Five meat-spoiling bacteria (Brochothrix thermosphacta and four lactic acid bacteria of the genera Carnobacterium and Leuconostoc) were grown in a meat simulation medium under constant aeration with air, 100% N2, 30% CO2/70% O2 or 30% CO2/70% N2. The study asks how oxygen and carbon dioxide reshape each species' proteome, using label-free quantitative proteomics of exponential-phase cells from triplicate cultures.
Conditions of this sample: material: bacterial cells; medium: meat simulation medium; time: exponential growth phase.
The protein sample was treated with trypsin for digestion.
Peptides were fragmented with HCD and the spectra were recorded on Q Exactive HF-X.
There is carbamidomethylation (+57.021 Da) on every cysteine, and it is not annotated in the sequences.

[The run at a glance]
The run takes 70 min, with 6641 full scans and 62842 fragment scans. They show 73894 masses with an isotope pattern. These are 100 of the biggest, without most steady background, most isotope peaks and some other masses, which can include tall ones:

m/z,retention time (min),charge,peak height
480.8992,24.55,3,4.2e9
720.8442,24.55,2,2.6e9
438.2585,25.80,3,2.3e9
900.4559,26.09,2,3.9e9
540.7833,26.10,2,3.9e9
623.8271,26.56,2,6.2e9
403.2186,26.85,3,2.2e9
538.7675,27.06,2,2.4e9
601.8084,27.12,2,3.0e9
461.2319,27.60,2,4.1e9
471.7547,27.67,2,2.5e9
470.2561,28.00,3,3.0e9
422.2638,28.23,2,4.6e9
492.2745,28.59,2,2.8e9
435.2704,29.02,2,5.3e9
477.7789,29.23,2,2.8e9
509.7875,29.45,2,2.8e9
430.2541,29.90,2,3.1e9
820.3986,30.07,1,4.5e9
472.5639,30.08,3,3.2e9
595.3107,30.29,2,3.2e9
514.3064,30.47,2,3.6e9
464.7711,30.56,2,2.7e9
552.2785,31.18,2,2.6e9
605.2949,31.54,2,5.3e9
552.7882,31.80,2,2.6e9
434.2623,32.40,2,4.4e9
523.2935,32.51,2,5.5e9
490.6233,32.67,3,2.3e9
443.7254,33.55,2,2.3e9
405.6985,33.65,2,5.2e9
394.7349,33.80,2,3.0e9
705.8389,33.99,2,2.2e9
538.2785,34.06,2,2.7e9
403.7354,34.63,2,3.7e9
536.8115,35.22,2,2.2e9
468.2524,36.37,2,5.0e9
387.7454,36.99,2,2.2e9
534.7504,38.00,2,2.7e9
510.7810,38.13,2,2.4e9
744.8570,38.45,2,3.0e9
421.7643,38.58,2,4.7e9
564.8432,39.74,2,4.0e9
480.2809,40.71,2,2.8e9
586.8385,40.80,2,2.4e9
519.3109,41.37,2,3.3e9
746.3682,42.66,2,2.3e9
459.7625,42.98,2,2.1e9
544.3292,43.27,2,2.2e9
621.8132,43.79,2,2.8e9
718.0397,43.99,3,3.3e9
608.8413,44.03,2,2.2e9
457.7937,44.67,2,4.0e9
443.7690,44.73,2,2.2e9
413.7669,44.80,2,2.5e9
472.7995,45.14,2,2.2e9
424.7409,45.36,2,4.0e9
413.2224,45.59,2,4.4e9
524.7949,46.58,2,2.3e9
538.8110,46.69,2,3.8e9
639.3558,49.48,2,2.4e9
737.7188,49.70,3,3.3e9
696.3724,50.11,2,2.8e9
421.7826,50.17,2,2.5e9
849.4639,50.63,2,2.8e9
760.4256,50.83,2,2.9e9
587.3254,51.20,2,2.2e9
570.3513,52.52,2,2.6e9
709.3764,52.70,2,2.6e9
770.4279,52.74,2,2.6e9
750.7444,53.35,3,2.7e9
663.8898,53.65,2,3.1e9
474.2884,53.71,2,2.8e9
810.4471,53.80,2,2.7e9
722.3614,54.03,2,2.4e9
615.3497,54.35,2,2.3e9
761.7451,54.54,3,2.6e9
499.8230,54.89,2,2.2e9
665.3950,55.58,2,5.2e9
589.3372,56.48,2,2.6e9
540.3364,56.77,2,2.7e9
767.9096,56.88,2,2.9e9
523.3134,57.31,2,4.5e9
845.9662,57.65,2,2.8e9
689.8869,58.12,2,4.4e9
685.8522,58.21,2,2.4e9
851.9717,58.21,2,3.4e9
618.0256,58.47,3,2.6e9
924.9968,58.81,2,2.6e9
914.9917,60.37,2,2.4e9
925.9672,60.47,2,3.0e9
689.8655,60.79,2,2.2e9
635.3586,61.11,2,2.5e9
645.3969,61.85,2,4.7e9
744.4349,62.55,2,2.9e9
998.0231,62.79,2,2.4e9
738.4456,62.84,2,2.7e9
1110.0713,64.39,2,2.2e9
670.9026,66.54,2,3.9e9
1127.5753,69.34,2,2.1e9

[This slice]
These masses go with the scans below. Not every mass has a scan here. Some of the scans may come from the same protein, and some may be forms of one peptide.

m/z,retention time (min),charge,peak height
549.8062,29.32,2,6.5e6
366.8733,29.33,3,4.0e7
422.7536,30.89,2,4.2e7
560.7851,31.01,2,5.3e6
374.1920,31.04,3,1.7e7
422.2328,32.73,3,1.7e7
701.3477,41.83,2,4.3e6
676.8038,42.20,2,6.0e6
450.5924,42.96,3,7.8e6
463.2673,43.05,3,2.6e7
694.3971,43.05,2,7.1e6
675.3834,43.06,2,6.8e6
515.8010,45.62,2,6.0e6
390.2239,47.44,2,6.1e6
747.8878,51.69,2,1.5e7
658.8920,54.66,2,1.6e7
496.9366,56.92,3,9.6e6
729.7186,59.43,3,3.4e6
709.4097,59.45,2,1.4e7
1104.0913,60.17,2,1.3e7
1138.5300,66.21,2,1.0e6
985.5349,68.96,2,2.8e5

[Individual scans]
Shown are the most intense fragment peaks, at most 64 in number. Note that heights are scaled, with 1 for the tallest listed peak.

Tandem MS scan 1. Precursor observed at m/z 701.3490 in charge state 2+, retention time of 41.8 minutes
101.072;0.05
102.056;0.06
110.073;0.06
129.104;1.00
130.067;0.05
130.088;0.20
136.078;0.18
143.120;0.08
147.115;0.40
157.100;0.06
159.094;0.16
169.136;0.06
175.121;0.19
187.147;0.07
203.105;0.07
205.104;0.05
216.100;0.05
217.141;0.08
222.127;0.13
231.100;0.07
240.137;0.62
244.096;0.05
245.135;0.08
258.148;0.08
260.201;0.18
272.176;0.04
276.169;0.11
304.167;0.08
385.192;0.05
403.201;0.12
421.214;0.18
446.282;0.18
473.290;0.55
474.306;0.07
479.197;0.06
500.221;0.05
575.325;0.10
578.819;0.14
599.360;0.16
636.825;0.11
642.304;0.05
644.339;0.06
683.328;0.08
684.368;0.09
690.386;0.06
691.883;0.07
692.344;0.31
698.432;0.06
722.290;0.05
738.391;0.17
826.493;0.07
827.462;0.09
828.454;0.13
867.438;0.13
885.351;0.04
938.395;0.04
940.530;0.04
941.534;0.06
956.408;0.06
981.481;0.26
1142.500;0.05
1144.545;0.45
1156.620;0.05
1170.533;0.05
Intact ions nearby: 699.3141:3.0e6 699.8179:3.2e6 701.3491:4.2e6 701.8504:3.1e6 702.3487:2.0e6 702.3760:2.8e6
What it could be:
#1 EKYNEYEWIK: firm, 99%
Identified fragments: 129.104 [y1-H2O] | 240.137 [b2-H2O] | 1144.545 [y8] | 147.115 [y1] | 692.344 [parent-H2O²⁺] | 981.481 [y7] | 130.088 [y1-NH3] | 446.282 [y3] | 136.078 [Imm-Y] | 421.214 [b3] | 260.201 [y2] | 738.391 [y5] | 159.094 [Imm-W] | 867.438 [y6] | 403.201 [b3-H2O] | 636.825 [y9²⁺] | 575.325 [y4] | 258.148 [b2] | 479.197 [internal YEW] | 956.408 [b7] | 102.056 [a1] | 216.100 [internal NE-CO] | 1142.500 [b8] | 244.096 [internal NE] | 938.395 [b7-H2O]

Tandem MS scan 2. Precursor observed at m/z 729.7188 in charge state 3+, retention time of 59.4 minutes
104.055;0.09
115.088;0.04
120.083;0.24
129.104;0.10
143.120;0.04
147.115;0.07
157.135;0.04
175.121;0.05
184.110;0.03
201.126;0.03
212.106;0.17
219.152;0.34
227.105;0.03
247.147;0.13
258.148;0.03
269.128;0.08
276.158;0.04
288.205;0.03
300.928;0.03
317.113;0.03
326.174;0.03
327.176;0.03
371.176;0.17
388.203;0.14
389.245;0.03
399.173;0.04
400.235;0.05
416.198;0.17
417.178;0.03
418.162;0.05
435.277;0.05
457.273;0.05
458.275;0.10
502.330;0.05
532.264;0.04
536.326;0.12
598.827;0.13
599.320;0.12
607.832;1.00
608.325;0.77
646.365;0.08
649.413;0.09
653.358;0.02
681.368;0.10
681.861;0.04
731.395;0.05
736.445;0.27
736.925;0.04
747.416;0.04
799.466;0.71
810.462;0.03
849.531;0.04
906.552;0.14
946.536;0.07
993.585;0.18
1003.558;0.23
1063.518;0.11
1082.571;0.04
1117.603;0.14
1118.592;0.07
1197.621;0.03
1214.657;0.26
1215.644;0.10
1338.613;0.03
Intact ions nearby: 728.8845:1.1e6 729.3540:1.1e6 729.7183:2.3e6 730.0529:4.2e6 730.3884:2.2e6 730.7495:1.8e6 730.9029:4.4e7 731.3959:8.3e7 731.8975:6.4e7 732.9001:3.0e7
What it could be:
#1 KVGDFVTSNDMSGLSLTFLR: firm, 99%
Identified fragments: 736.445 [y6] | 120.083 [Imm-F] | 993.585 [y9] | 906.552 [y8] | 536.326 [y4] | 1063.518 [b10] | 104.055 [Imm-M] | 649.413 [y5] | 646.365 [b6] | 175.121 [y1] | 435.277 [y3] | 418.162 [internal TSND] | 849.531 [y7] | 747.416 [b7] | 532.264 [b10²⁺] | 258.148 [internal SGL] | 1338.613 [b13] | 317.113 [internal SND] | 288.205 [y2]

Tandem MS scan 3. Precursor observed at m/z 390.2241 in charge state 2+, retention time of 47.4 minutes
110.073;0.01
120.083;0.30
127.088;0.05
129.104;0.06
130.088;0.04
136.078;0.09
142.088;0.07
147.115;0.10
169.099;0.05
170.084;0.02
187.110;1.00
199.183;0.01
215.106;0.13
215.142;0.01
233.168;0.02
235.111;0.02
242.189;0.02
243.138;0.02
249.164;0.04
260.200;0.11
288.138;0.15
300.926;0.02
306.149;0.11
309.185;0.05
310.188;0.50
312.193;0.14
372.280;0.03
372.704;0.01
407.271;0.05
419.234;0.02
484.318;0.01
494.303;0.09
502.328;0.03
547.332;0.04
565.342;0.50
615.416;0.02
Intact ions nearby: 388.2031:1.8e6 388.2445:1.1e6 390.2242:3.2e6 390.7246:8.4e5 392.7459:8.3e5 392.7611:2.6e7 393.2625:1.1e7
What it could be:
#1 DVASFLK: firm, 99%
Identified fragments: 187.110 [a2] | 565.342 [y5] | 120.083 [Imm-F] | 288.138 [internal ASF-H2O] | 215.106 [b2] | 260.200 [y2] | 306.149 [internal ASF] | 147.115 [y1] | 494.303 [y4] | 129.104 [y1-H2O] | 407.271 [y3] | 547.332 [y5-H2O] | 130.088 [y1-NH3] | 419.234 [internal ASFL] | 242.189 [y2-H2O] | 235.111 [internal SF]

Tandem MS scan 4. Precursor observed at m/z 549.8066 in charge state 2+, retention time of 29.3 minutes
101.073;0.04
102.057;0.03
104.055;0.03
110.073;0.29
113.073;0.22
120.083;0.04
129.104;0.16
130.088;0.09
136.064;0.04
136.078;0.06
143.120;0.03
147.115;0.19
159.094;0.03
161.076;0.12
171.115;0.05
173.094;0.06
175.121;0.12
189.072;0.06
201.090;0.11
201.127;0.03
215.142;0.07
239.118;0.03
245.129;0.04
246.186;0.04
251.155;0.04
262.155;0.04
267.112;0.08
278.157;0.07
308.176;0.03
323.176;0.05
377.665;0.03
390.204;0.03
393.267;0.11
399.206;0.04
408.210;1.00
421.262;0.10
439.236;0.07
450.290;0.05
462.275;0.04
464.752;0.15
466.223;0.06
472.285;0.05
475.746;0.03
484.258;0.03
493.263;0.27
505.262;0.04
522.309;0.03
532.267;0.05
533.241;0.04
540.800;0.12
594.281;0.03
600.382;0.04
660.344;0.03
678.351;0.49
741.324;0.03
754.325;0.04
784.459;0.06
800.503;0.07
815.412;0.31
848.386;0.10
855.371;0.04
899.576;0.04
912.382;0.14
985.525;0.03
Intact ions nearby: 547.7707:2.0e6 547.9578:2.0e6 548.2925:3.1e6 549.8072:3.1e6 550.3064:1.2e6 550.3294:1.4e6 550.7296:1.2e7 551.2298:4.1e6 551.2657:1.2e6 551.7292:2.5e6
What it could be:
#1 LGIHESTVSR: firm, 99%
Identified fragments: 408.210 [y7²⁺] | 678.351 [y6] | 815.412 [y7] | 110.073 [Imm-H] | 493.263 [y9²⁺] | 464.752 [y8²⁺] | 540.800 [parent-H2O²⁺] | 175.121 [y1] | 393.267 [a4] | 421.262 [b4] | 267.112 [internal HE] | 171.115 [b2] | 399.206 [y7-H2O²⁺] | 462.275 [y4] | 251.155 [internal IH] | 262.155 [y2] | 245.129 [y2-NH3] | 985.525 [y9] | 102.057 [Imm-E] | 239.118 [internal HE-CO] | 201.127 [internal TV] | 484.258 [y9-H2O²⁺] | 143.120 [a2] | 660.344 [y6-H2O] | 308.176 [internal GIH]
Probably co-isolated: GMGNM(ox)QGMMK (2+), giving 147.115 [y1] | 189.072 [b2] | 278.157 [y2] | 466.223 [y4] | 594.281 [y5] | 741.324 [y6] | 912.382 [y8]

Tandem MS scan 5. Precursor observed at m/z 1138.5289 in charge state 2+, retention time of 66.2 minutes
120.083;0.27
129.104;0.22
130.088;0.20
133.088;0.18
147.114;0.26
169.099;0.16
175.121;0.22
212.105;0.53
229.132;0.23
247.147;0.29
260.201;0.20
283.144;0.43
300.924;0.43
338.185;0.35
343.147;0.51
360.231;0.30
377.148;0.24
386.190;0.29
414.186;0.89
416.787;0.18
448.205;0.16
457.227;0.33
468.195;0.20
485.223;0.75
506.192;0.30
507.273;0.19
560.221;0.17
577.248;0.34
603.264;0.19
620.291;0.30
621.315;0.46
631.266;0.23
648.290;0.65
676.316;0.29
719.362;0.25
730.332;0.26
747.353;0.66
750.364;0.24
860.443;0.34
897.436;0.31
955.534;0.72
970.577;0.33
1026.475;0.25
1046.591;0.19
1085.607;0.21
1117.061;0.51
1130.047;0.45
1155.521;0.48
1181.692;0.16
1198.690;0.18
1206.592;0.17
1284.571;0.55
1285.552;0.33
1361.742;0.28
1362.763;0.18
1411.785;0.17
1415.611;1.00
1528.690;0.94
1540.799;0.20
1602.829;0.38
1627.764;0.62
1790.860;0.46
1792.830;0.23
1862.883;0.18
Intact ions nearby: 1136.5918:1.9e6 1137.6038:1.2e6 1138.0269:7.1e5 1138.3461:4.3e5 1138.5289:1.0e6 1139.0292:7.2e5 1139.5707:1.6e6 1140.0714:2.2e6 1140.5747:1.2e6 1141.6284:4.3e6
What it could be:
#1 APNMAYVIMEEEFENFANR with an M+1 precursor: firm, 99%
Identified fragments: 1415.611 [y11] | 1528.690 [y12] | 414.186 [b4] | 485.223 [b5] | 747.353 [b7] | 648.290 [b6] | 1627.764 [y13] | 1284.571 [y10] | 212.105 [internal PN] | 343.147 [internal PNM] | 1155.521 [y9] | 621.315 [y5] | 283.144 [b3] | 577.248 [internal PNMAY] | 860.443 [b8] | 457.227 [a5] | 897.436 [y7] | 620.291 [a6] | 386.190 [a4] | 676.316 [internal PNMAYV] | 120.083 [Imm-F] | 730.332 [b7-NH3] | 1026.475 [y8] | 719.362 [a7] | 750.364 [y6] | 631.266 [b6-NH3] | 175.121 [y1] | 468.195 [b5-NH3] | 507.273 [y4] | 169.099 [b2]

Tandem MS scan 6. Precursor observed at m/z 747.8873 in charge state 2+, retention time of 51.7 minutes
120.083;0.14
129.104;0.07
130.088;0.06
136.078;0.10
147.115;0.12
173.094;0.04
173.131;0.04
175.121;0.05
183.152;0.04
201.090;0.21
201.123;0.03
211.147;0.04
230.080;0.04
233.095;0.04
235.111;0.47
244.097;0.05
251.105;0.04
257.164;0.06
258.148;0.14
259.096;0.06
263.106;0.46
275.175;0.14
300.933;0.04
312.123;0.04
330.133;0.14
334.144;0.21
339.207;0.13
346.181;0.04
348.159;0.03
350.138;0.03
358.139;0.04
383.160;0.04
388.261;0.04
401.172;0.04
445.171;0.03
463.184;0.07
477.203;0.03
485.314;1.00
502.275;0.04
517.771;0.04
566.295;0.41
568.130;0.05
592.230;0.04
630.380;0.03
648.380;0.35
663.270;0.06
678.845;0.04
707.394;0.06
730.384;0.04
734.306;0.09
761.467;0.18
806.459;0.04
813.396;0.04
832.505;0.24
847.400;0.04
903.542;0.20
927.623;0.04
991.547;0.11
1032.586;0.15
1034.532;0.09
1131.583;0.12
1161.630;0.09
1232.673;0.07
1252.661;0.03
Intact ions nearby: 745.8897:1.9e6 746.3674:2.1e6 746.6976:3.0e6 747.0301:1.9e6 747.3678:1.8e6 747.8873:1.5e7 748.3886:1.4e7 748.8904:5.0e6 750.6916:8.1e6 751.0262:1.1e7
What it could be:
#1 DFAEEAALYPIQK: firm, 99%
Identified fragments: 485.314 [y4] | 235.111 [a2] | 263.106 [b2] | 648.380 [y5] | 832.505 [y7] | 334.144 [b3] | 201.090 [internal AE] | 903.542 [y8] | 761.467 [y6] | 1032.586 [y9] | 258.148 [y2-NH3] | 275.175 [y2] | 330.133 [internal AEE] | 120.083 [Imm-F] | 339.207 [internal PIQ] | 147.115 [y1] | 136.078 [Imm-Y] | 1161.630 [y10] | 734.306 [b7] | 129.104 [y1-H2O] | 463.184 [b4] | 1232.673 [y11] | 663.270 [b6] | 257.164 [y2-H2O] | 259.096 [internal EE] | 130.088 [y1-NH3] | 173.094 [internal AE-CO] | 312.123 [internal AEE-H2O] | 401.172 [internal AEEA] | 592.230 [b5] | 502.275 [internal YPIQ] | 183.152 [internal PI-CO] | 211.147 [internal PI] | 847.400 [b8] | 388.261 [y3] | 348.159 [internal FAE] | 477.203 [internal FAEE]

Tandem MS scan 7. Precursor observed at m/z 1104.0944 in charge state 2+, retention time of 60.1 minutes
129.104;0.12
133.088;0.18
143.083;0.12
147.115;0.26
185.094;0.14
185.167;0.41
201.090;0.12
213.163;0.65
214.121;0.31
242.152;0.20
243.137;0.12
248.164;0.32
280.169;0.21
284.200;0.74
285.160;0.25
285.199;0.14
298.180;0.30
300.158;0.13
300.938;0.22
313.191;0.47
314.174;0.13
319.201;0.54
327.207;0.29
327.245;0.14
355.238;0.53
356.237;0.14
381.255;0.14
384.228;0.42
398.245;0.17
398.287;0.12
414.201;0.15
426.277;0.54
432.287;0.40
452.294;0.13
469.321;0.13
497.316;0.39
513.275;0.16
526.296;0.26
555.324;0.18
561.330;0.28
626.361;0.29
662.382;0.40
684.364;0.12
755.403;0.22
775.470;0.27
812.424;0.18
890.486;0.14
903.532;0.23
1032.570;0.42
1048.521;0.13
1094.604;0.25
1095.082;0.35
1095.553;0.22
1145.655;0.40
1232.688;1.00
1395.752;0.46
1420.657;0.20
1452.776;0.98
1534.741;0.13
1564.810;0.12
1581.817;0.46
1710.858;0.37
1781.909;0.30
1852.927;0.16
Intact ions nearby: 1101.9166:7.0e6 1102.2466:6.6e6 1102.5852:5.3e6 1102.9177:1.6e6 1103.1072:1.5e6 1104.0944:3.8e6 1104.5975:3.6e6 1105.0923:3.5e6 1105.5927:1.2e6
What it could be:
#1 IVAAAAEEGYSLEQLTELATK: firm, 99%
Identified fragments: 1232.688 [y11] | 1452.776 [y13] | 284.200 [b3] | 213.163 [b2] | 426.277 [b5] | 319.201 [y3] | 355.238 [b4] | 313.191 [internal VAAA] | 1581.817 [y14] | 1395.752 [y12] | 1032.570 [y9] | 185.167 [a2] | 432.287 [y4] | 662.382 [y6] | 1145.655 [y10] | 497.316 [b6] | 1710.858 [y15] | 1095.082 [parent-H2O²⁺] | 248.164 [y2] | 214.121 [internal AAA] | 1781.909 [y16] | 626.361 [b7] | 561.330 [y5] | 775.470 [y7] | 147.115 [y1] | 285.160 [internal AAAA] | 903.532 [y8] | 755.403 [b8] | 242.152 [internal QL] | 812.424 [b9] | 1852.927 [y17] | 327.245 [a4] | 469.321 [a6] | 314.174 [internal ELA] | 129.104 [y1-H2O] | 143.083 [internal AA] | 201.090 [internal AE] | 243.137 [internal LE]

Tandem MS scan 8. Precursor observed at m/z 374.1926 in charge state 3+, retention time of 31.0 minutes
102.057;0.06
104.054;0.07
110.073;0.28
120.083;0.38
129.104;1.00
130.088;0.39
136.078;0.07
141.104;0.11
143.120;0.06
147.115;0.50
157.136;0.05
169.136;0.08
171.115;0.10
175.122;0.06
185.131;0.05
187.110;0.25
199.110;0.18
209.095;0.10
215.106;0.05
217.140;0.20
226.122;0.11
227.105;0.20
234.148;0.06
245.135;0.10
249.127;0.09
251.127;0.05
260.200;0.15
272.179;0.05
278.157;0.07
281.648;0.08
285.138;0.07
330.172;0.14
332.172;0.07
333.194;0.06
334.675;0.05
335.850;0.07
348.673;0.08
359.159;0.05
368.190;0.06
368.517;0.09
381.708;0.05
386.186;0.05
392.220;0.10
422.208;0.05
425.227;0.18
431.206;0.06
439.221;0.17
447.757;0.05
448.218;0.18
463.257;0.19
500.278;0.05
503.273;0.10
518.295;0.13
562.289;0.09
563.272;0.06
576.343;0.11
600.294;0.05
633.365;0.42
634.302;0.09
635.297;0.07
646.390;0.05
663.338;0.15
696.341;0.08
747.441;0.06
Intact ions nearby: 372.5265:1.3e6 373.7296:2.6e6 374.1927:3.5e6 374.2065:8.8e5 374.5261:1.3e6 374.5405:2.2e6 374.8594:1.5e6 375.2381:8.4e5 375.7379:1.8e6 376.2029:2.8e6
What it could be:
#1 DKDVTHFMK: firm, 99%
Identified fragments: 129.104 [y1-H2O] | 147.115 [y1] | 130.088 [y1-NH3] | 120.083 [Imm-F] | 110.073 [Imm-H] | 227.105 [b2-NH3] | 425.227 [y3] | 439.221 [y7²⁺] | 663.338 [y5] | 226.122 [b2-H2O] | 503.273 [y8²⁺] | 368.517 [parent-NH3³⁺] | 562.289 [y4] | 348.673 [b6²⁺] | 281.648 [y4²⁺] | 696.341 [b6] | 278.157 [y2] | 332.172 [y5²⁺] | 104.054 [Imm-M] | 335.850 [y8³⁺] | 368.190 [parent-H2O³⁺] | 381.708 [y6²⁺] | 359.159 [b3] | 386.186 [internal THF] | 422.208 [b7²⁺]
Probably co-isolated: LGLASASK (2+), giving 171.115 [b2] | 234.148 [y2] | 392.220 [y4] | 463.257 [y5] | 576.343 [y6] | 633.365 [y7]

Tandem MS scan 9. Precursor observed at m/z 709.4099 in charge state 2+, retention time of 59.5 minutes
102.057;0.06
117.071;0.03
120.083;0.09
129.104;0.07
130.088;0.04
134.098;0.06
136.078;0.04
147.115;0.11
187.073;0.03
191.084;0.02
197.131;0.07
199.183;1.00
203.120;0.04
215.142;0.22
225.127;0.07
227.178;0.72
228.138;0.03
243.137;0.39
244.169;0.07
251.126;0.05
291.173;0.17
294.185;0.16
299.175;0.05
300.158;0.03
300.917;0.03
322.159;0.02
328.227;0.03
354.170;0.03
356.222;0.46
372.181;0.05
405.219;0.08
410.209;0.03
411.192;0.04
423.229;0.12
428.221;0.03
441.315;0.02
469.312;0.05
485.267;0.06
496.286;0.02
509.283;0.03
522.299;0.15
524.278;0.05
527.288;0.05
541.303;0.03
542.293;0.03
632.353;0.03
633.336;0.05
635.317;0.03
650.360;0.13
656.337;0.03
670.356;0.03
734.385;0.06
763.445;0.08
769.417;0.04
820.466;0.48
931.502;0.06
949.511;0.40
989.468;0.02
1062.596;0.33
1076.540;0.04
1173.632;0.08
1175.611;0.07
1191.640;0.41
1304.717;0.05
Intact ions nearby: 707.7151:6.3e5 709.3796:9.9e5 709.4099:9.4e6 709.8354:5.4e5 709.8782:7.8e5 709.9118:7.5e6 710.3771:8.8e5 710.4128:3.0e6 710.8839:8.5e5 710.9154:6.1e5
What it could be:
#1 LLELEGLQVEFK: firm, 99%
Identified fragments: 199.183 [a2] | 227.178 [b2] | 820.466 [y7] | 356.222 [b3] | 1191.640 [y10] | 949.511 [y8] | 1062.596 [y9] | 294.185 [y2] | 522.299 [y4] | 650.360 [y5] | 423.229 [y3] | 147.115 [y1] | 120.083 [Imm-F] | 405.219 [y3-H2O] | 763.445 [y6] | 1173.632 [y10-H2O] | 129.104 [y1-H2O] | 931.502 [y8-H2O] | 485.267 [internal LELE] | 102.057 [Imm-E] | 299.175 [internal GLQ] | 1304.717 [y11] | 372.181 [internal ELE] | 469.312 [b4] | 633.336 [y5-NH3] | 130.088 [y1-NH3] | 300.158 [internal LEG] | 328.227 [a3] | 354.170 [internal ELE-H2O] | 632.353 [y5-H2O] | 428.221 [internal EGLQ] | 187.073 [internal EG] | 228.138 [internal QV] | 441.315 [a4]
Probably co-isolated: IEVDNIVMEEVK (2+), giving 243.137 [b2] | 635.317 [y5] | 734.385 [y6] | 1076.540 [y9] | 1175.611 [y10]

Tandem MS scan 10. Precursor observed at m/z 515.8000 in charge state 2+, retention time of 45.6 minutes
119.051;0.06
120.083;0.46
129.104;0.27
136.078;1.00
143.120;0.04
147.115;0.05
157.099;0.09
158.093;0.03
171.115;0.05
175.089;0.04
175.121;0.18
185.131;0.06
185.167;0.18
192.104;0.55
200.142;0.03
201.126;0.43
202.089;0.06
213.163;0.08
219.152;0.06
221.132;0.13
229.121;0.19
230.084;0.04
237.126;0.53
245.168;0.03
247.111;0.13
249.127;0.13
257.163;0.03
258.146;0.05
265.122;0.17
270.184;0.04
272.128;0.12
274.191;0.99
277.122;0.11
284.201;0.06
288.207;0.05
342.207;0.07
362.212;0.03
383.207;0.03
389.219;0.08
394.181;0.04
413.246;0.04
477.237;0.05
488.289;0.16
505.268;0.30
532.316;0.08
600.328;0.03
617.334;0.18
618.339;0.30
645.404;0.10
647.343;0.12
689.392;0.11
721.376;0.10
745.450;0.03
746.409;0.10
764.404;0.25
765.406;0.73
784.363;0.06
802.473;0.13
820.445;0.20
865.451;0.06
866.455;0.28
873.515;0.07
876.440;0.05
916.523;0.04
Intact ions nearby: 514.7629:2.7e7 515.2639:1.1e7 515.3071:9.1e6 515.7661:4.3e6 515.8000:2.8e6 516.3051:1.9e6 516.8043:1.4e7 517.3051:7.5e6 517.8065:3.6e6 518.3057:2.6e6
What it could be:
#1 DILAIPSSSK: firm, 98%
Identified fragments: 201.126 [a2] | 505.268 [y5] | 129.104 [y1-H2O] | 229.121 [b2] | 802.473 [y8] | 689.392 [y7] | 342.207 [b3] | 147.115 [y1] | 413.246 [b4]
Probably co-isolated: YTFEVDVR (2+), giving 175.121 [y1] | 265.122 [b2] | 274.191 [y2] | 389.219 [y3] | 488.289 [y4] | 617.334 [y5] | 764.404 [y6] | 865.451 [y7]

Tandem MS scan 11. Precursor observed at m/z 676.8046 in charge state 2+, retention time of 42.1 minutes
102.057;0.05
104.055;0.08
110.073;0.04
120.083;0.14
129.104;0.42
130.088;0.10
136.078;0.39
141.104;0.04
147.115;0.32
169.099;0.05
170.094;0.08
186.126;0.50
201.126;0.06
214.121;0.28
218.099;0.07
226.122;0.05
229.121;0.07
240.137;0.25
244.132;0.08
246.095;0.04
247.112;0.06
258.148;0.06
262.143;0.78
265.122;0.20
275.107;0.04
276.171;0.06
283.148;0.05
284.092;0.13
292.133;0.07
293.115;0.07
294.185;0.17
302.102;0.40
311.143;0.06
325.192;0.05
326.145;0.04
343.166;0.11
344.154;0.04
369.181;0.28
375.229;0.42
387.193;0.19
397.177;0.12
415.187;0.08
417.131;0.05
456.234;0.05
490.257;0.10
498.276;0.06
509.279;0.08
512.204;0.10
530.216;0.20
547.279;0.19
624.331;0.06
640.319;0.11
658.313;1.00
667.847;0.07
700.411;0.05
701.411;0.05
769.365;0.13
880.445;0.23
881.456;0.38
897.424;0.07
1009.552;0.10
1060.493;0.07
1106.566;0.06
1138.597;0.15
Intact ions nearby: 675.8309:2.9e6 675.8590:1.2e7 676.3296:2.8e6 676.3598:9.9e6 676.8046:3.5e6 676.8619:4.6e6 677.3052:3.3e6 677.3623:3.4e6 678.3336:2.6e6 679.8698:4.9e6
What it could be:
#1 EYYQEMSQFK: firm, 99%
Identified fragments: 129.104 [y1-H2O] | 136.078 [Imm-Y] | 147.115 [y1] | 265.122 [a2] | 294.185 [y2] | 120.083 [Imm-F] | 769.365 [y6] | 640.319 [y5] | 130.088 [y1-NH3] | 509.279 [y4] | 104.055 [Imm-M] | 293.115 [b2] | 1060.493 [y8] | 897.424 [y7] | 102.057 [a1] | 275.107 [b2-H2O]

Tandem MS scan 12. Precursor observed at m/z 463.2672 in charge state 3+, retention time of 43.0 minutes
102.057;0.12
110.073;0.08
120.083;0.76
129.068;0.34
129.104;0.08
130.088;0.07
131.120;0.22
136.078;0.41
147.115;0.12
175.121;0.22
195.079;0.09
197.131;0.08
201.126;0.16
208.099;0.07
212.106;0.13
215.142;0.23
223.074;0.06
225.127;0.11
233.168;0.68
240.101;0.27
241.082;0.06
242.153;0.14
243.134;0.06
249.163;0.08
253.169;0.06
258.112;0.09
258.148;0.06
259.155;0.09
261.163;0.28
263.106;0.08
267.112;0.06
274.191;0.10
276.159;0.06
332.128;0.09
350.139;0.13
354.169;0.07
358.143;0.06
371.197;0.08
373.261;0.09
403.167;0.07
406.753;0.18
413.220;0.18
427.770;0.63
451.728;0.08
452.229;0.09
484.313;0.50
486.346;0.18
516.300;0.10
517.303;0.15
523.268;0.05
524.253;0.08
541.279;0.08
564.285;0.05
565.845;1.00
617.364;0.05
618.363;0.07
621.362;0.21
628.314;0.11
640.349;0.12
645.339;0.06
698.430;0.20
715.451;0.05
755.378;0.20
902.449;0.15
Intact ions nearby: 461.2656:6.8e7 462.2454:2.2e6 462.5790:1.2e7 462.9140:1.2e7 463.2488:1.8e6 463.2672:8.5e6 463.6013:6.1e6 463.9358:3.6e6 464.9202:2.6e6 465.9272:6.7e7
What it could be:
#1 EQYIRPDLVVR: firm, 99%
Identified fragments: 565.845 [y9²⁺] | 427.770 [y7²⁺] | 484.313 [y8²⁺] | 136.078 [Imm-Y] | 240.101 [b2-H2O] | 175.121 [y1] | 621.362 [y10-NH3²⁺] | 698.430 [y6] | 486.346 [y4] | 902.449 [b7] | 102.057 [a1] | 274.191 [y2] | 452.229 [b7²⁺ M+1] | 373.261 [y3] | 258.112 [b2] | 451.728 [b7²⁺] | 403.167 [b3-H2O]
Probably co-isolated: LQELFDVQHEK (3+), giving 147.115 [y1] | 242.153 [b2] | 276.159 [y2] | 371.197 [b3] | 413.220 [y3] | 541.279 [y4] | 640.349 [y5] | 755.378 [y6]

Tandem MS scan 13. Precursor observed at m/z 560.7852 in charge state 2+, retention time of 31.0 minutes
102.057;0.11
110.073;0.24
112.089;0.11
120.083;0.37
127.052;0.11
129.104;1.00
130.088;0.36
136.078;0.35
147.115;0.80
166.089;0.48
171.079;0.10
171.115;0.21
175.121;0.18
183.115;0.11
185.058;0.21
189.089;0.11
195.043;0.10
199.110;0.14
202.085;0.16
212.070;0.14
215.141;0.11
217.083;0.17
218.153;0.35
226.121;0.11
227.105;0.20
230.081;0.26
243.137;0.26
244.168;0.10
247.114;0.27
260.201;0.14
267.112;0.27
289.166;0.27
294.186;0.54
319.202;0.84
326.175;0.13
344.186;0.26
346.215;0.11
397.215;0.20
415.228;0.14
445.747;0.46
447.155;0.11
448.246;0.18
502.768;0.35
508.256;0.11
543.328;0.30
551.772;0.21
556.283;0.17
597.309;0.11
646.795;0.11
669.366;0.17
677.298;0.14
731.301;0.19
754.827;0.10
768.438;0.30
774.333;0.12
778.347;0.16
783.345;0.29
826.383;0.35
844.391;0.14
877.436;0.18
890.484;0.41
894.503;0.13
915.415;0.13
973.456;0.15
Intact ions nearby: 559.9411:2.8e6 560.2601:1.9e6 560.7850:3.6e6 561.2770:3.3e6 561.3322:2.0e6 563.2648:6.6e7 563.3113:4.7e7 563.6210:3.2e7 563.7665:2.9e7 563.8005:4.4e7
What it could be:
#1 DKDVTHFMK: tentative, 50%
#2 KDSFYWFK: speculative, 5%
More than one sequence is compatible with the scan.
Identified fragments (top candidate): 147.115 [y1] | 120.083 [Imm-F] | 130.088 [y1-NH3] | 826.383 [b7-NH3] | 110.073 [Imm-H] | 551.772 [parent-H2O²⁺] | 227.105 [b2-NH3] | 877.436 [y7] | 226.121 [b2-H2O]

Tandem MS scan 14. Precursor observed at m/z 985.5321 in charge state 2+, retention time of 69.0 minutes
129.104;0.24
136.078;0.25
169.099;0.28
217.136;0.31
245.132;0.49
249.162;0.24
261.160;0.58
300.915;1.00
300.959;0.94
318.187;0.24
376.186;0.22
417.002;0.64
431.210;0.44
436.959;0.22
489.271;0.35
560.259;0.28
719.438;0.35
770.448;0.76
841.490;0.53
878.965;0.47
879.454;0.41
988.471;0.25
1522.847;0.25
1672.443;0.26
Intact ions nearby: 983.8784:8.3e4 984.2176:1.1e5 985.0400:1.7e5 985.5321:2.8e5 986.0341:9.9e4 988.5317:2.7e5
What it could be: no peptide assigned

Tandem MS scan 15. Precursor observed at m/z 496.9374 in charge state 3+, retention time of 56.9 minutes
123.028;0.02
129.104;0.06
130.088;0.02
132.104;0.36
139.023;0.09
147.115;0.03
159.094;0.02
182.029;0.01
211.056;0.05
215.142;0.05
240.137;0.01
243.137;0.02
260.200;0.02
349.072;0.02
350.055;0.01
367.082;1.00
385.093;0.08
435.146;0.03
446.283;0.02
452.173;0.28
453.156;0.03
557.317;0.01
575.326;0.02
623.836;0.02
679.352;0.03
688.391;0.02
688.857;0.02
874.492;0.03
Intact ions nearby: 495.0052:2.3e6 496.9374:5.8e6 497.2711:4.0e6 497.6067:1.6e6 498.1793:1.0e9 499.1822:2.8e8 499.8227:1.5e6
What it could be:
#1 LEDEKWLEWLK: good, 90%
Identified fragments: 129.104 [y1-H2O] | 215.142 [a2] | 874.492 [y6] | 147.115 [y1] | 679.352 [y10-H2O²⁺] | 159.094 [Imm-W] | 623.836 [y9²⁺] | 243.137 [b2] | 575.326 [y4] | 130.088 [y1-NH3] | 260.200 [y2] | 446.283 [y3] | 557.317 [y4-H2O]

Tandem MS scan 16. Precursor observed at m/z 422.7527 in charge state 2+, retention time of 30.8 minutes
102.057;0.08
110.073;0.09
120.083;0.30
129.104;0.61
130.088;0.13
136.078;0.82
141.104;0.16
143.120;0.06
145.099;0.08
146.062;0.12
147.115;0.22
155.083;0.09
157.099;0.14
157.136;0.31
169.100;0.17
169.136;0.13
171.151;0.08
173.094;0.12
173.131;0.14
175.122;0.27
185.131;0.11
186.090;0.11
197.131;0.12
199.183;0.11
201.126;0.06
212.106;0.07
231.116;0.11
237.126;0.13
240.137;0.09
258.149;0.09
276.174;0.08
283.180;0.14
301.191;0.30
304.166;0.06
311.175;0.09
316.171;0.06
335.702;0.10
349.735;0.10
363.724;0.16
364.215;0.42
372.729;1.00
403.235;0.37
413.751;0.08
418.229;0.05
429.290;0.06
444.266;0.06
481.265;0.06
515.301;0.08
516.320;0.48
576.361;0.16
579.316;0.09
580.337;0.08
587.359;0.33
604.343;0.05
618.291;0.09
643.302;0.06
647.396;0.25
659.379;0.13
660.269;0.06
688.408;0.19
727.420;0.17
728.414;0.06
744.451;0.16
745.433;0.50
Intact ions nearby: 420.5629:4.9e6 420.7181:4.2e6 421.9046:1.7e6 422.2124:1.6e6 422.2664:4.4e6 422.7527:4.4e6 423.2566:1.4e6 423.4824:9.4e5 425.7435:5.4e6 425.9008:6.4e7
What it could be:
#1 VGTAIVER: firm, 99%
Identified fragments: 129.104 [a2] | 745.433 [y7] | 516.320 [y4] | 364.215 [y7-H2O²⁺] | 403.235 [y3] | 587.359 [y5] | 175.122 [y1] | 688.408 [y6] | 727.420 [y7-H2O] | 157.099 [b2] | 335.702 [y6-H2O²⁺] | 258.149 [b3] | 311.175 [b4-H2O] | 240.137 [b3-H2O] | 413.751 [parent-H2O²⁺] | 102.057 [Imm-E] | 304.166 [y2]
Probably co-isolated: VPAFKPGK (2+), giving 147.115 [y1] | 197.131 [b2] | 301.191 [y3] | 429.290 [y4] | 576.361 [y5] | 647.396 [y6] | 744.451 [y7]

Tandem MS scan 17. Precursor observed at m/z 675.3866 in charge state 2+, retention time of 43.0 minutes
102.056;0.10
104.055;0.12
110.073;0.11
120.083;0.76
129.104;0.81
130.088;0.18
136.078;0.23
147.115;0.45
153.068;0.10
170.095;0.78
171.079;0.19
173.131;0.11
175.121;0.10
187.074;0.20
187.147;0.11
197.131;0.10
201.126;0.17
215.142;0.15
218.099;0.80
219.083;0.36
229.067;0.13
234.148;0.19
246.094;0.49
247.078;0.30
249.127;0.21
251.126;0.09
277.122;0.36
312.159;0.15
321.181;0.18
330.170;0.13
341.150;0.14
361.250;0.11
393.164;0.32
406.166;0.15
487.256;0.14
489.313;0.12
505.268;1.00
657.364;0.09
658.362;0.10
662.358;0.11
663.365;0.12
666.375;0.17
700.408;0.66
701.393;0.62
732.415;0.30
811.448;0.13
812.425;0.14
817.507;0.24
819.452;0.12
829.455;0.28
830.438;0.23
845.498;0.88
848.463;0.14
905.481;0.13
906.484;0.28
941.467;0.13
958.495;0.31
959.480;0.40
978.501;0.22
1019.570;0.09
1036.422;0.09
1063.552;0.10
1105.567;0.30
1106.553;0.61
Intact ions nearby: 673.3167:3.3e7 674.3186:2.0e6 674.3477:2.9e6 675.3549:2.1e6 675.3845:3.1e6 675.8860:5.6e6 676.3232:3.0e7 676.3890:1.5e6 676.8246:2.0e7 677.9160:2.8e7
Relative to scan 10, this peptide measures about 319.17 Da heavier. The peaks in common include that scan's y1 and y5. Shifted by that mass: that scan's b4 to 732.415 (b6 here).
What it could be:
#1 YRDILAIPSSSK: good, 90%
Identified fragments: 505.268 [y5] | 845.498 [b7] | 129.104 [y1-H2O] | 147.115 [y1] | 732.415 [b6] | 817.507 [a7] | 136.078 [Imm-Y] | 234.148 [y2] | 130.088 [y1-NH3] | 321.181 [y3] | 666.375 [parent-H2O²⁺] | 487.256 [y5-H2O]

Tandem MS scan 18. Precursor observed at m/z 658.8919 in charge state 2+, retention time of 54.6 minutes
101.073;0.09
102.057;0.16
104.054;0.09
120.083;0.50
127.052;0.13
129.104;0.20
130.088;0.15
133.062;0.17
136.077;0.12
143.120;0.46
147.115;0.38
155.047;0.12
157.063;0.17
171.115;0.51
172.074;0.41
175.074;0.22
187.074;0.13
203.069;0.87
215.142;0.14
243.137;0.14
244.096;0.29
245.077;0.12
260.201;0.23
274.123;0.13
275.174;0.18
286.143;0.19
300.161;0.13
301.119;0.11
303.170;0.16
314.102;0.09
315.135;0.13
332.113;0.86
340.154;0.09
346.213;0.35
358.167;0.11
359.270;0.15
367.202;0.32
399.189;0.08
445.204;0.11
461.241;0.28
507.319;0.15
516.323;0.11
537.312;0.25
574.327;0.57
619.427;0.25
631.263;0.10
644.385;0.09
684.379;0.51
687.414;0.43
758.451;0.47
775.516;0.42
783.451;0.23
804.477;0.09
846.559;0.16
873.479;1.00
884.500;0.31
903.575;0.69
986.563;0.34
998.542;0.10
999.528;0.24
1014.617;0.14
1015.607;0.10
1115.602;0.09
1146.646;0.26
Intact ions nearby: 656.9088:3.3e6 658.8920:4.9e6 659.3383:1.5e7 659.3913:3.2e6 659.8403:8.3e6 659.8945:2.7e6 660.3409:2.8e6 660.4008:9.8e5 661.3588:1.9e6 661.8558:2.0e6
What it could be:
#1 VADQGAGVFLVIK: firm, 99%
Identified fragments: 903.575 [y9] | 171.115 [b2] | 120.083 [Imm-F] | 143.120 [a2] | 775.516 [y7] | 147.115 [y1] | 619.427 [y5] | 260.201 [y2] | 129.104 [y1-H2O] | 286.143 [b3] | 846.559 [y8] | 359.270 [y3] | 130.088 [y1-NH3] | 1014.617 [y10-NH3] | 315.135 [internal ADQ] | 516.323 [y10²⁺] | 301.119 [internal DQG] | 101.073 [Imm-Q]

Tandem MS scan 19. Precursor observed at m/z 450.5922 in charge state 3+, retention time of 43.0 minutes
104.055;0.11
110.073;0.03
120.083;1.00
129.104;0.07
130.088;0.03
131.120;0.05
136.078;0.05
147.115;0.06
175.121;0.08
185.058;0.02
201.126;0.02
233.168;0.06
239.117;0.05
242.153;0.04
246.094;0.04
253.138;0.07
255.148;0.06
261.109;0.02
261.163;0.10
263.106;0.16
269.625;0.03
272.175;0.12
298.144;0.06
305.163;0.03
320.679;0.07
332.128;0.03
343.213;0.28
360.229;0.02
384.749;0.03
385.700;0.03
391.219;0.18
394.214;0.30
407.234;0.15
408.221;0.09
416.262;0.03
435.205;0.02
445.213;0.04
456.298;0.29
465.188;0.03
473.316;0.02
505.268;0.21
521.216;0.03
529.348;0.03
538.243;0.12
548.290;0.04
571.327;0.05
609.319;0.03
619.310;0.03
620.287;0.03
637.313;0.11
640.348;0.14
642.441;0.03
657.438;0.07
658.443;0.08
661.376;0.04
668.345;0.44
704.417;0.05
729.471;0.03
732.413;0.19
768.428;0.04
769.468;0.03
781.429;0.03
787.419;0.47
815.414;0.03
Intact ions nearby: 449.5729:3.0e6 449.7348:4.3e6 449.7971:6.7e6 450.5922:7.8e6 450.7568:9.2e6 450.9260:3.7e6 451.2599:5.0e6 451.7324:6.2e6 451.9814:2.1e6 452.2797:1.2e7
The same neutral mass as scan 17, at another charge and at about the same time. Recurring here: that scan's b6, y1 and y5.
What it could be:
#1 YRDILAIPSSSK: good, 90%
Identified fragments: 505.268 [y5] | 732.413 [b6] | 253.138 [y5²⁺] | 129.104 [y1-H2O] | 147.115 [y1] | 704.417 [a6] | 136.078 [Imm-Y] | 661.376 [b5] | 548.290 [b4] | 130.088 [y1-NH3] | 435.205 [b3]

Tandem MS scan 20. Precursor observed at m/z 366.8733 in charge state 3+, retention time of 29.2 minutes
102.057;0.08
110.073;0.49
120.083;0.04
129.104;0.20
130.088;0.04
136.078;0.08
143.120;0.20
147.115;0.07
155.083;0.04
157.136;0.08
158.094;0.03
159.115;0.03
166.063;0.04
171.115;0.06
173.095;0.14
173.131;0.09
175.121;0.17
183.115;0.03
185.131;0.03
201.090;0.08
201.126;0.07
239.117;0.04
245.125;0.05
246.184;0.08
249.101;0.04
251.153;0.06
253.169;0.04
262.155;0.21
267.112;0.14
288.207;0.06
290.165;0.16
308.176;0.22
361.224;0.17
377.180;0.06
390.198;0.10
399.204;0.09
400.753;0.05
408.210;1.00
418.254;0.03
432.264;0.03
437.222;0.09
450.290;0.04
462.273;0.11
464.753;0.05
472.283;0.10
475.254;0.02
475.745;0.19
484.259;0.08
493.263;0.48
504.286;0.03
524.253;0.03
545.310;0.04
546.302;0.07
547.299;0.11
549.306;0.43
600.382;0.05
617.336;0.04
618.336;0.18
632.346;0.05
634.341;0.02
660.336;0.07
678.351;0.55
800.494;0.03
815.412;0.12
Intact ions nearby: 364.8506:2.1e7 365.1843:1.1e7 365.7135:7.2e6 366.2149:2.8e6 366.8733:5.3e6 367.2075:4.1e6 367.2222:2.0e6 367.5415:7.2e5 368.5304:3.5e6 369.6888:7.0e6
The same neutral mass as scan 4, at another charge and at about the same time. Shared peaks include scan 4's y1, y2, y4, y6, y7, y7²⁺, y8²⁺ and y9²⁺.
What it could be:
#1 LGIHESTVSR: firm, 99%
Identified fragments: 408.210 [y7²⁺] | 678.351 [y6] | 110.073 [Imm-H] | 493.263 [y9²⁺] | 549.306 [y5] | 308.176 [internal GIH] | 262.155 [y2] | 143.120 [a2] | 175.121 [y1] | 361.224 [y3] | 267.112 [internal HE] | 815.412 [y7] | 462.273 [y4] | 399.204 [y7-H2O²⁺] | 437.222 [internal GIHE] | 173.131 [internal TV-CO] | 102.057 [Imm-E] | 484.259 [y9-H2O²⁺] | 201.126 [internal TV] | 660.336 [y6-H2O] | 251.153 [internal IH] | 171.115 [b2] | 464.753 [y8²⁺] | 245.125 [y2-NH3] | 239.117 [internal HE-CO] | 249.101 [internal HE-H2O] | 158.094 [y1-NH3] | 183.115 [internal TV-H2O]

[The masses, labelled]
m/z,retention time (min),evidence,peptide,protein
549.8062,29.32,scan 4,LGIHESTVSR,rpoN
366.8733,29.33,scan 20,LGIHESTVSR,rpoN
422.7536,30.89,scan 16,VGTAIVER,rpoN
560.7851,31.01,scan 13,DKDVTHFMK (uncertain),"rpoN, if the peptide is right"
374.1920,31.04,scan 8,DKDVTHFMK,rpoN
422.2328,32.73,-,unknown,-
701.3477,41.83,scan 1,EKYNEYEWIK,rpoN
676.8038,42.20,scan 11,EYYQEMSQFK,rpoN
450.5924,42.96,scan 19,YRDILAIPSSSK,rpoN
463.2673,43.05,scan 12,EQYIRPDLVVR,rpoN
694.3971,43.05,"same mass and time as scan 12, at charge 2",EQYIRPDLVVR,rpoN
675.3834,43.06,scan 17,YRDILAIPSSSK,rpoN
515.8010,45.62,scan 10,DILAIPSSSK,rpoN
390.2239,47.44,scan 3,DVASFLK,dhaQ
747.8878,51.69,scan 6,DFAEEAALYPIQK,rpoN
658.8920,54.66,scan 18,VADQGAGVFLVIK,dhaQ
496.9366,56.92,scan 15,LEDEKWLEWLK,dhaQ
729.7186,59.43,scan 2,KVGDFVTSNDMSGLSLTFLR,dhaQ
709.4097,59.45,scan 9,LLELEGLQVEFK,dhaQ
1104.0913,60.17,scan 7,IVAAAAEEGYSLEQLTELATK,dhaQ
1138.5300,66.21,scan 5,APNMAYVIMEEEFENFANR with an M+1 precursor,rpoN
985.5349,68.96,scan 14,unknown,-

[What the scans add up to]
- Scans 1, 4, 5, 6, 8, 10, 11, 12, 16, 17, 19 and 20: 10 peptides of RNA polymerase factor sigma-54 (rpoN, A0AAW9K617). These scans cover residues 58-70, 181-199, 238-248, 271-299, 312-319, 343-352 and 435-446 of its 451 residues. Scan 13 may belong here too.
- Scans 2, 3, 7, 9, 15 and 18: 6 peptides of DhaKLM operon coactivator DhaQ (dhaQ, A0AAW9JVS7). These scans cover residues 92-104, 109-115, 159-179 and 279-321 of its 329 residues.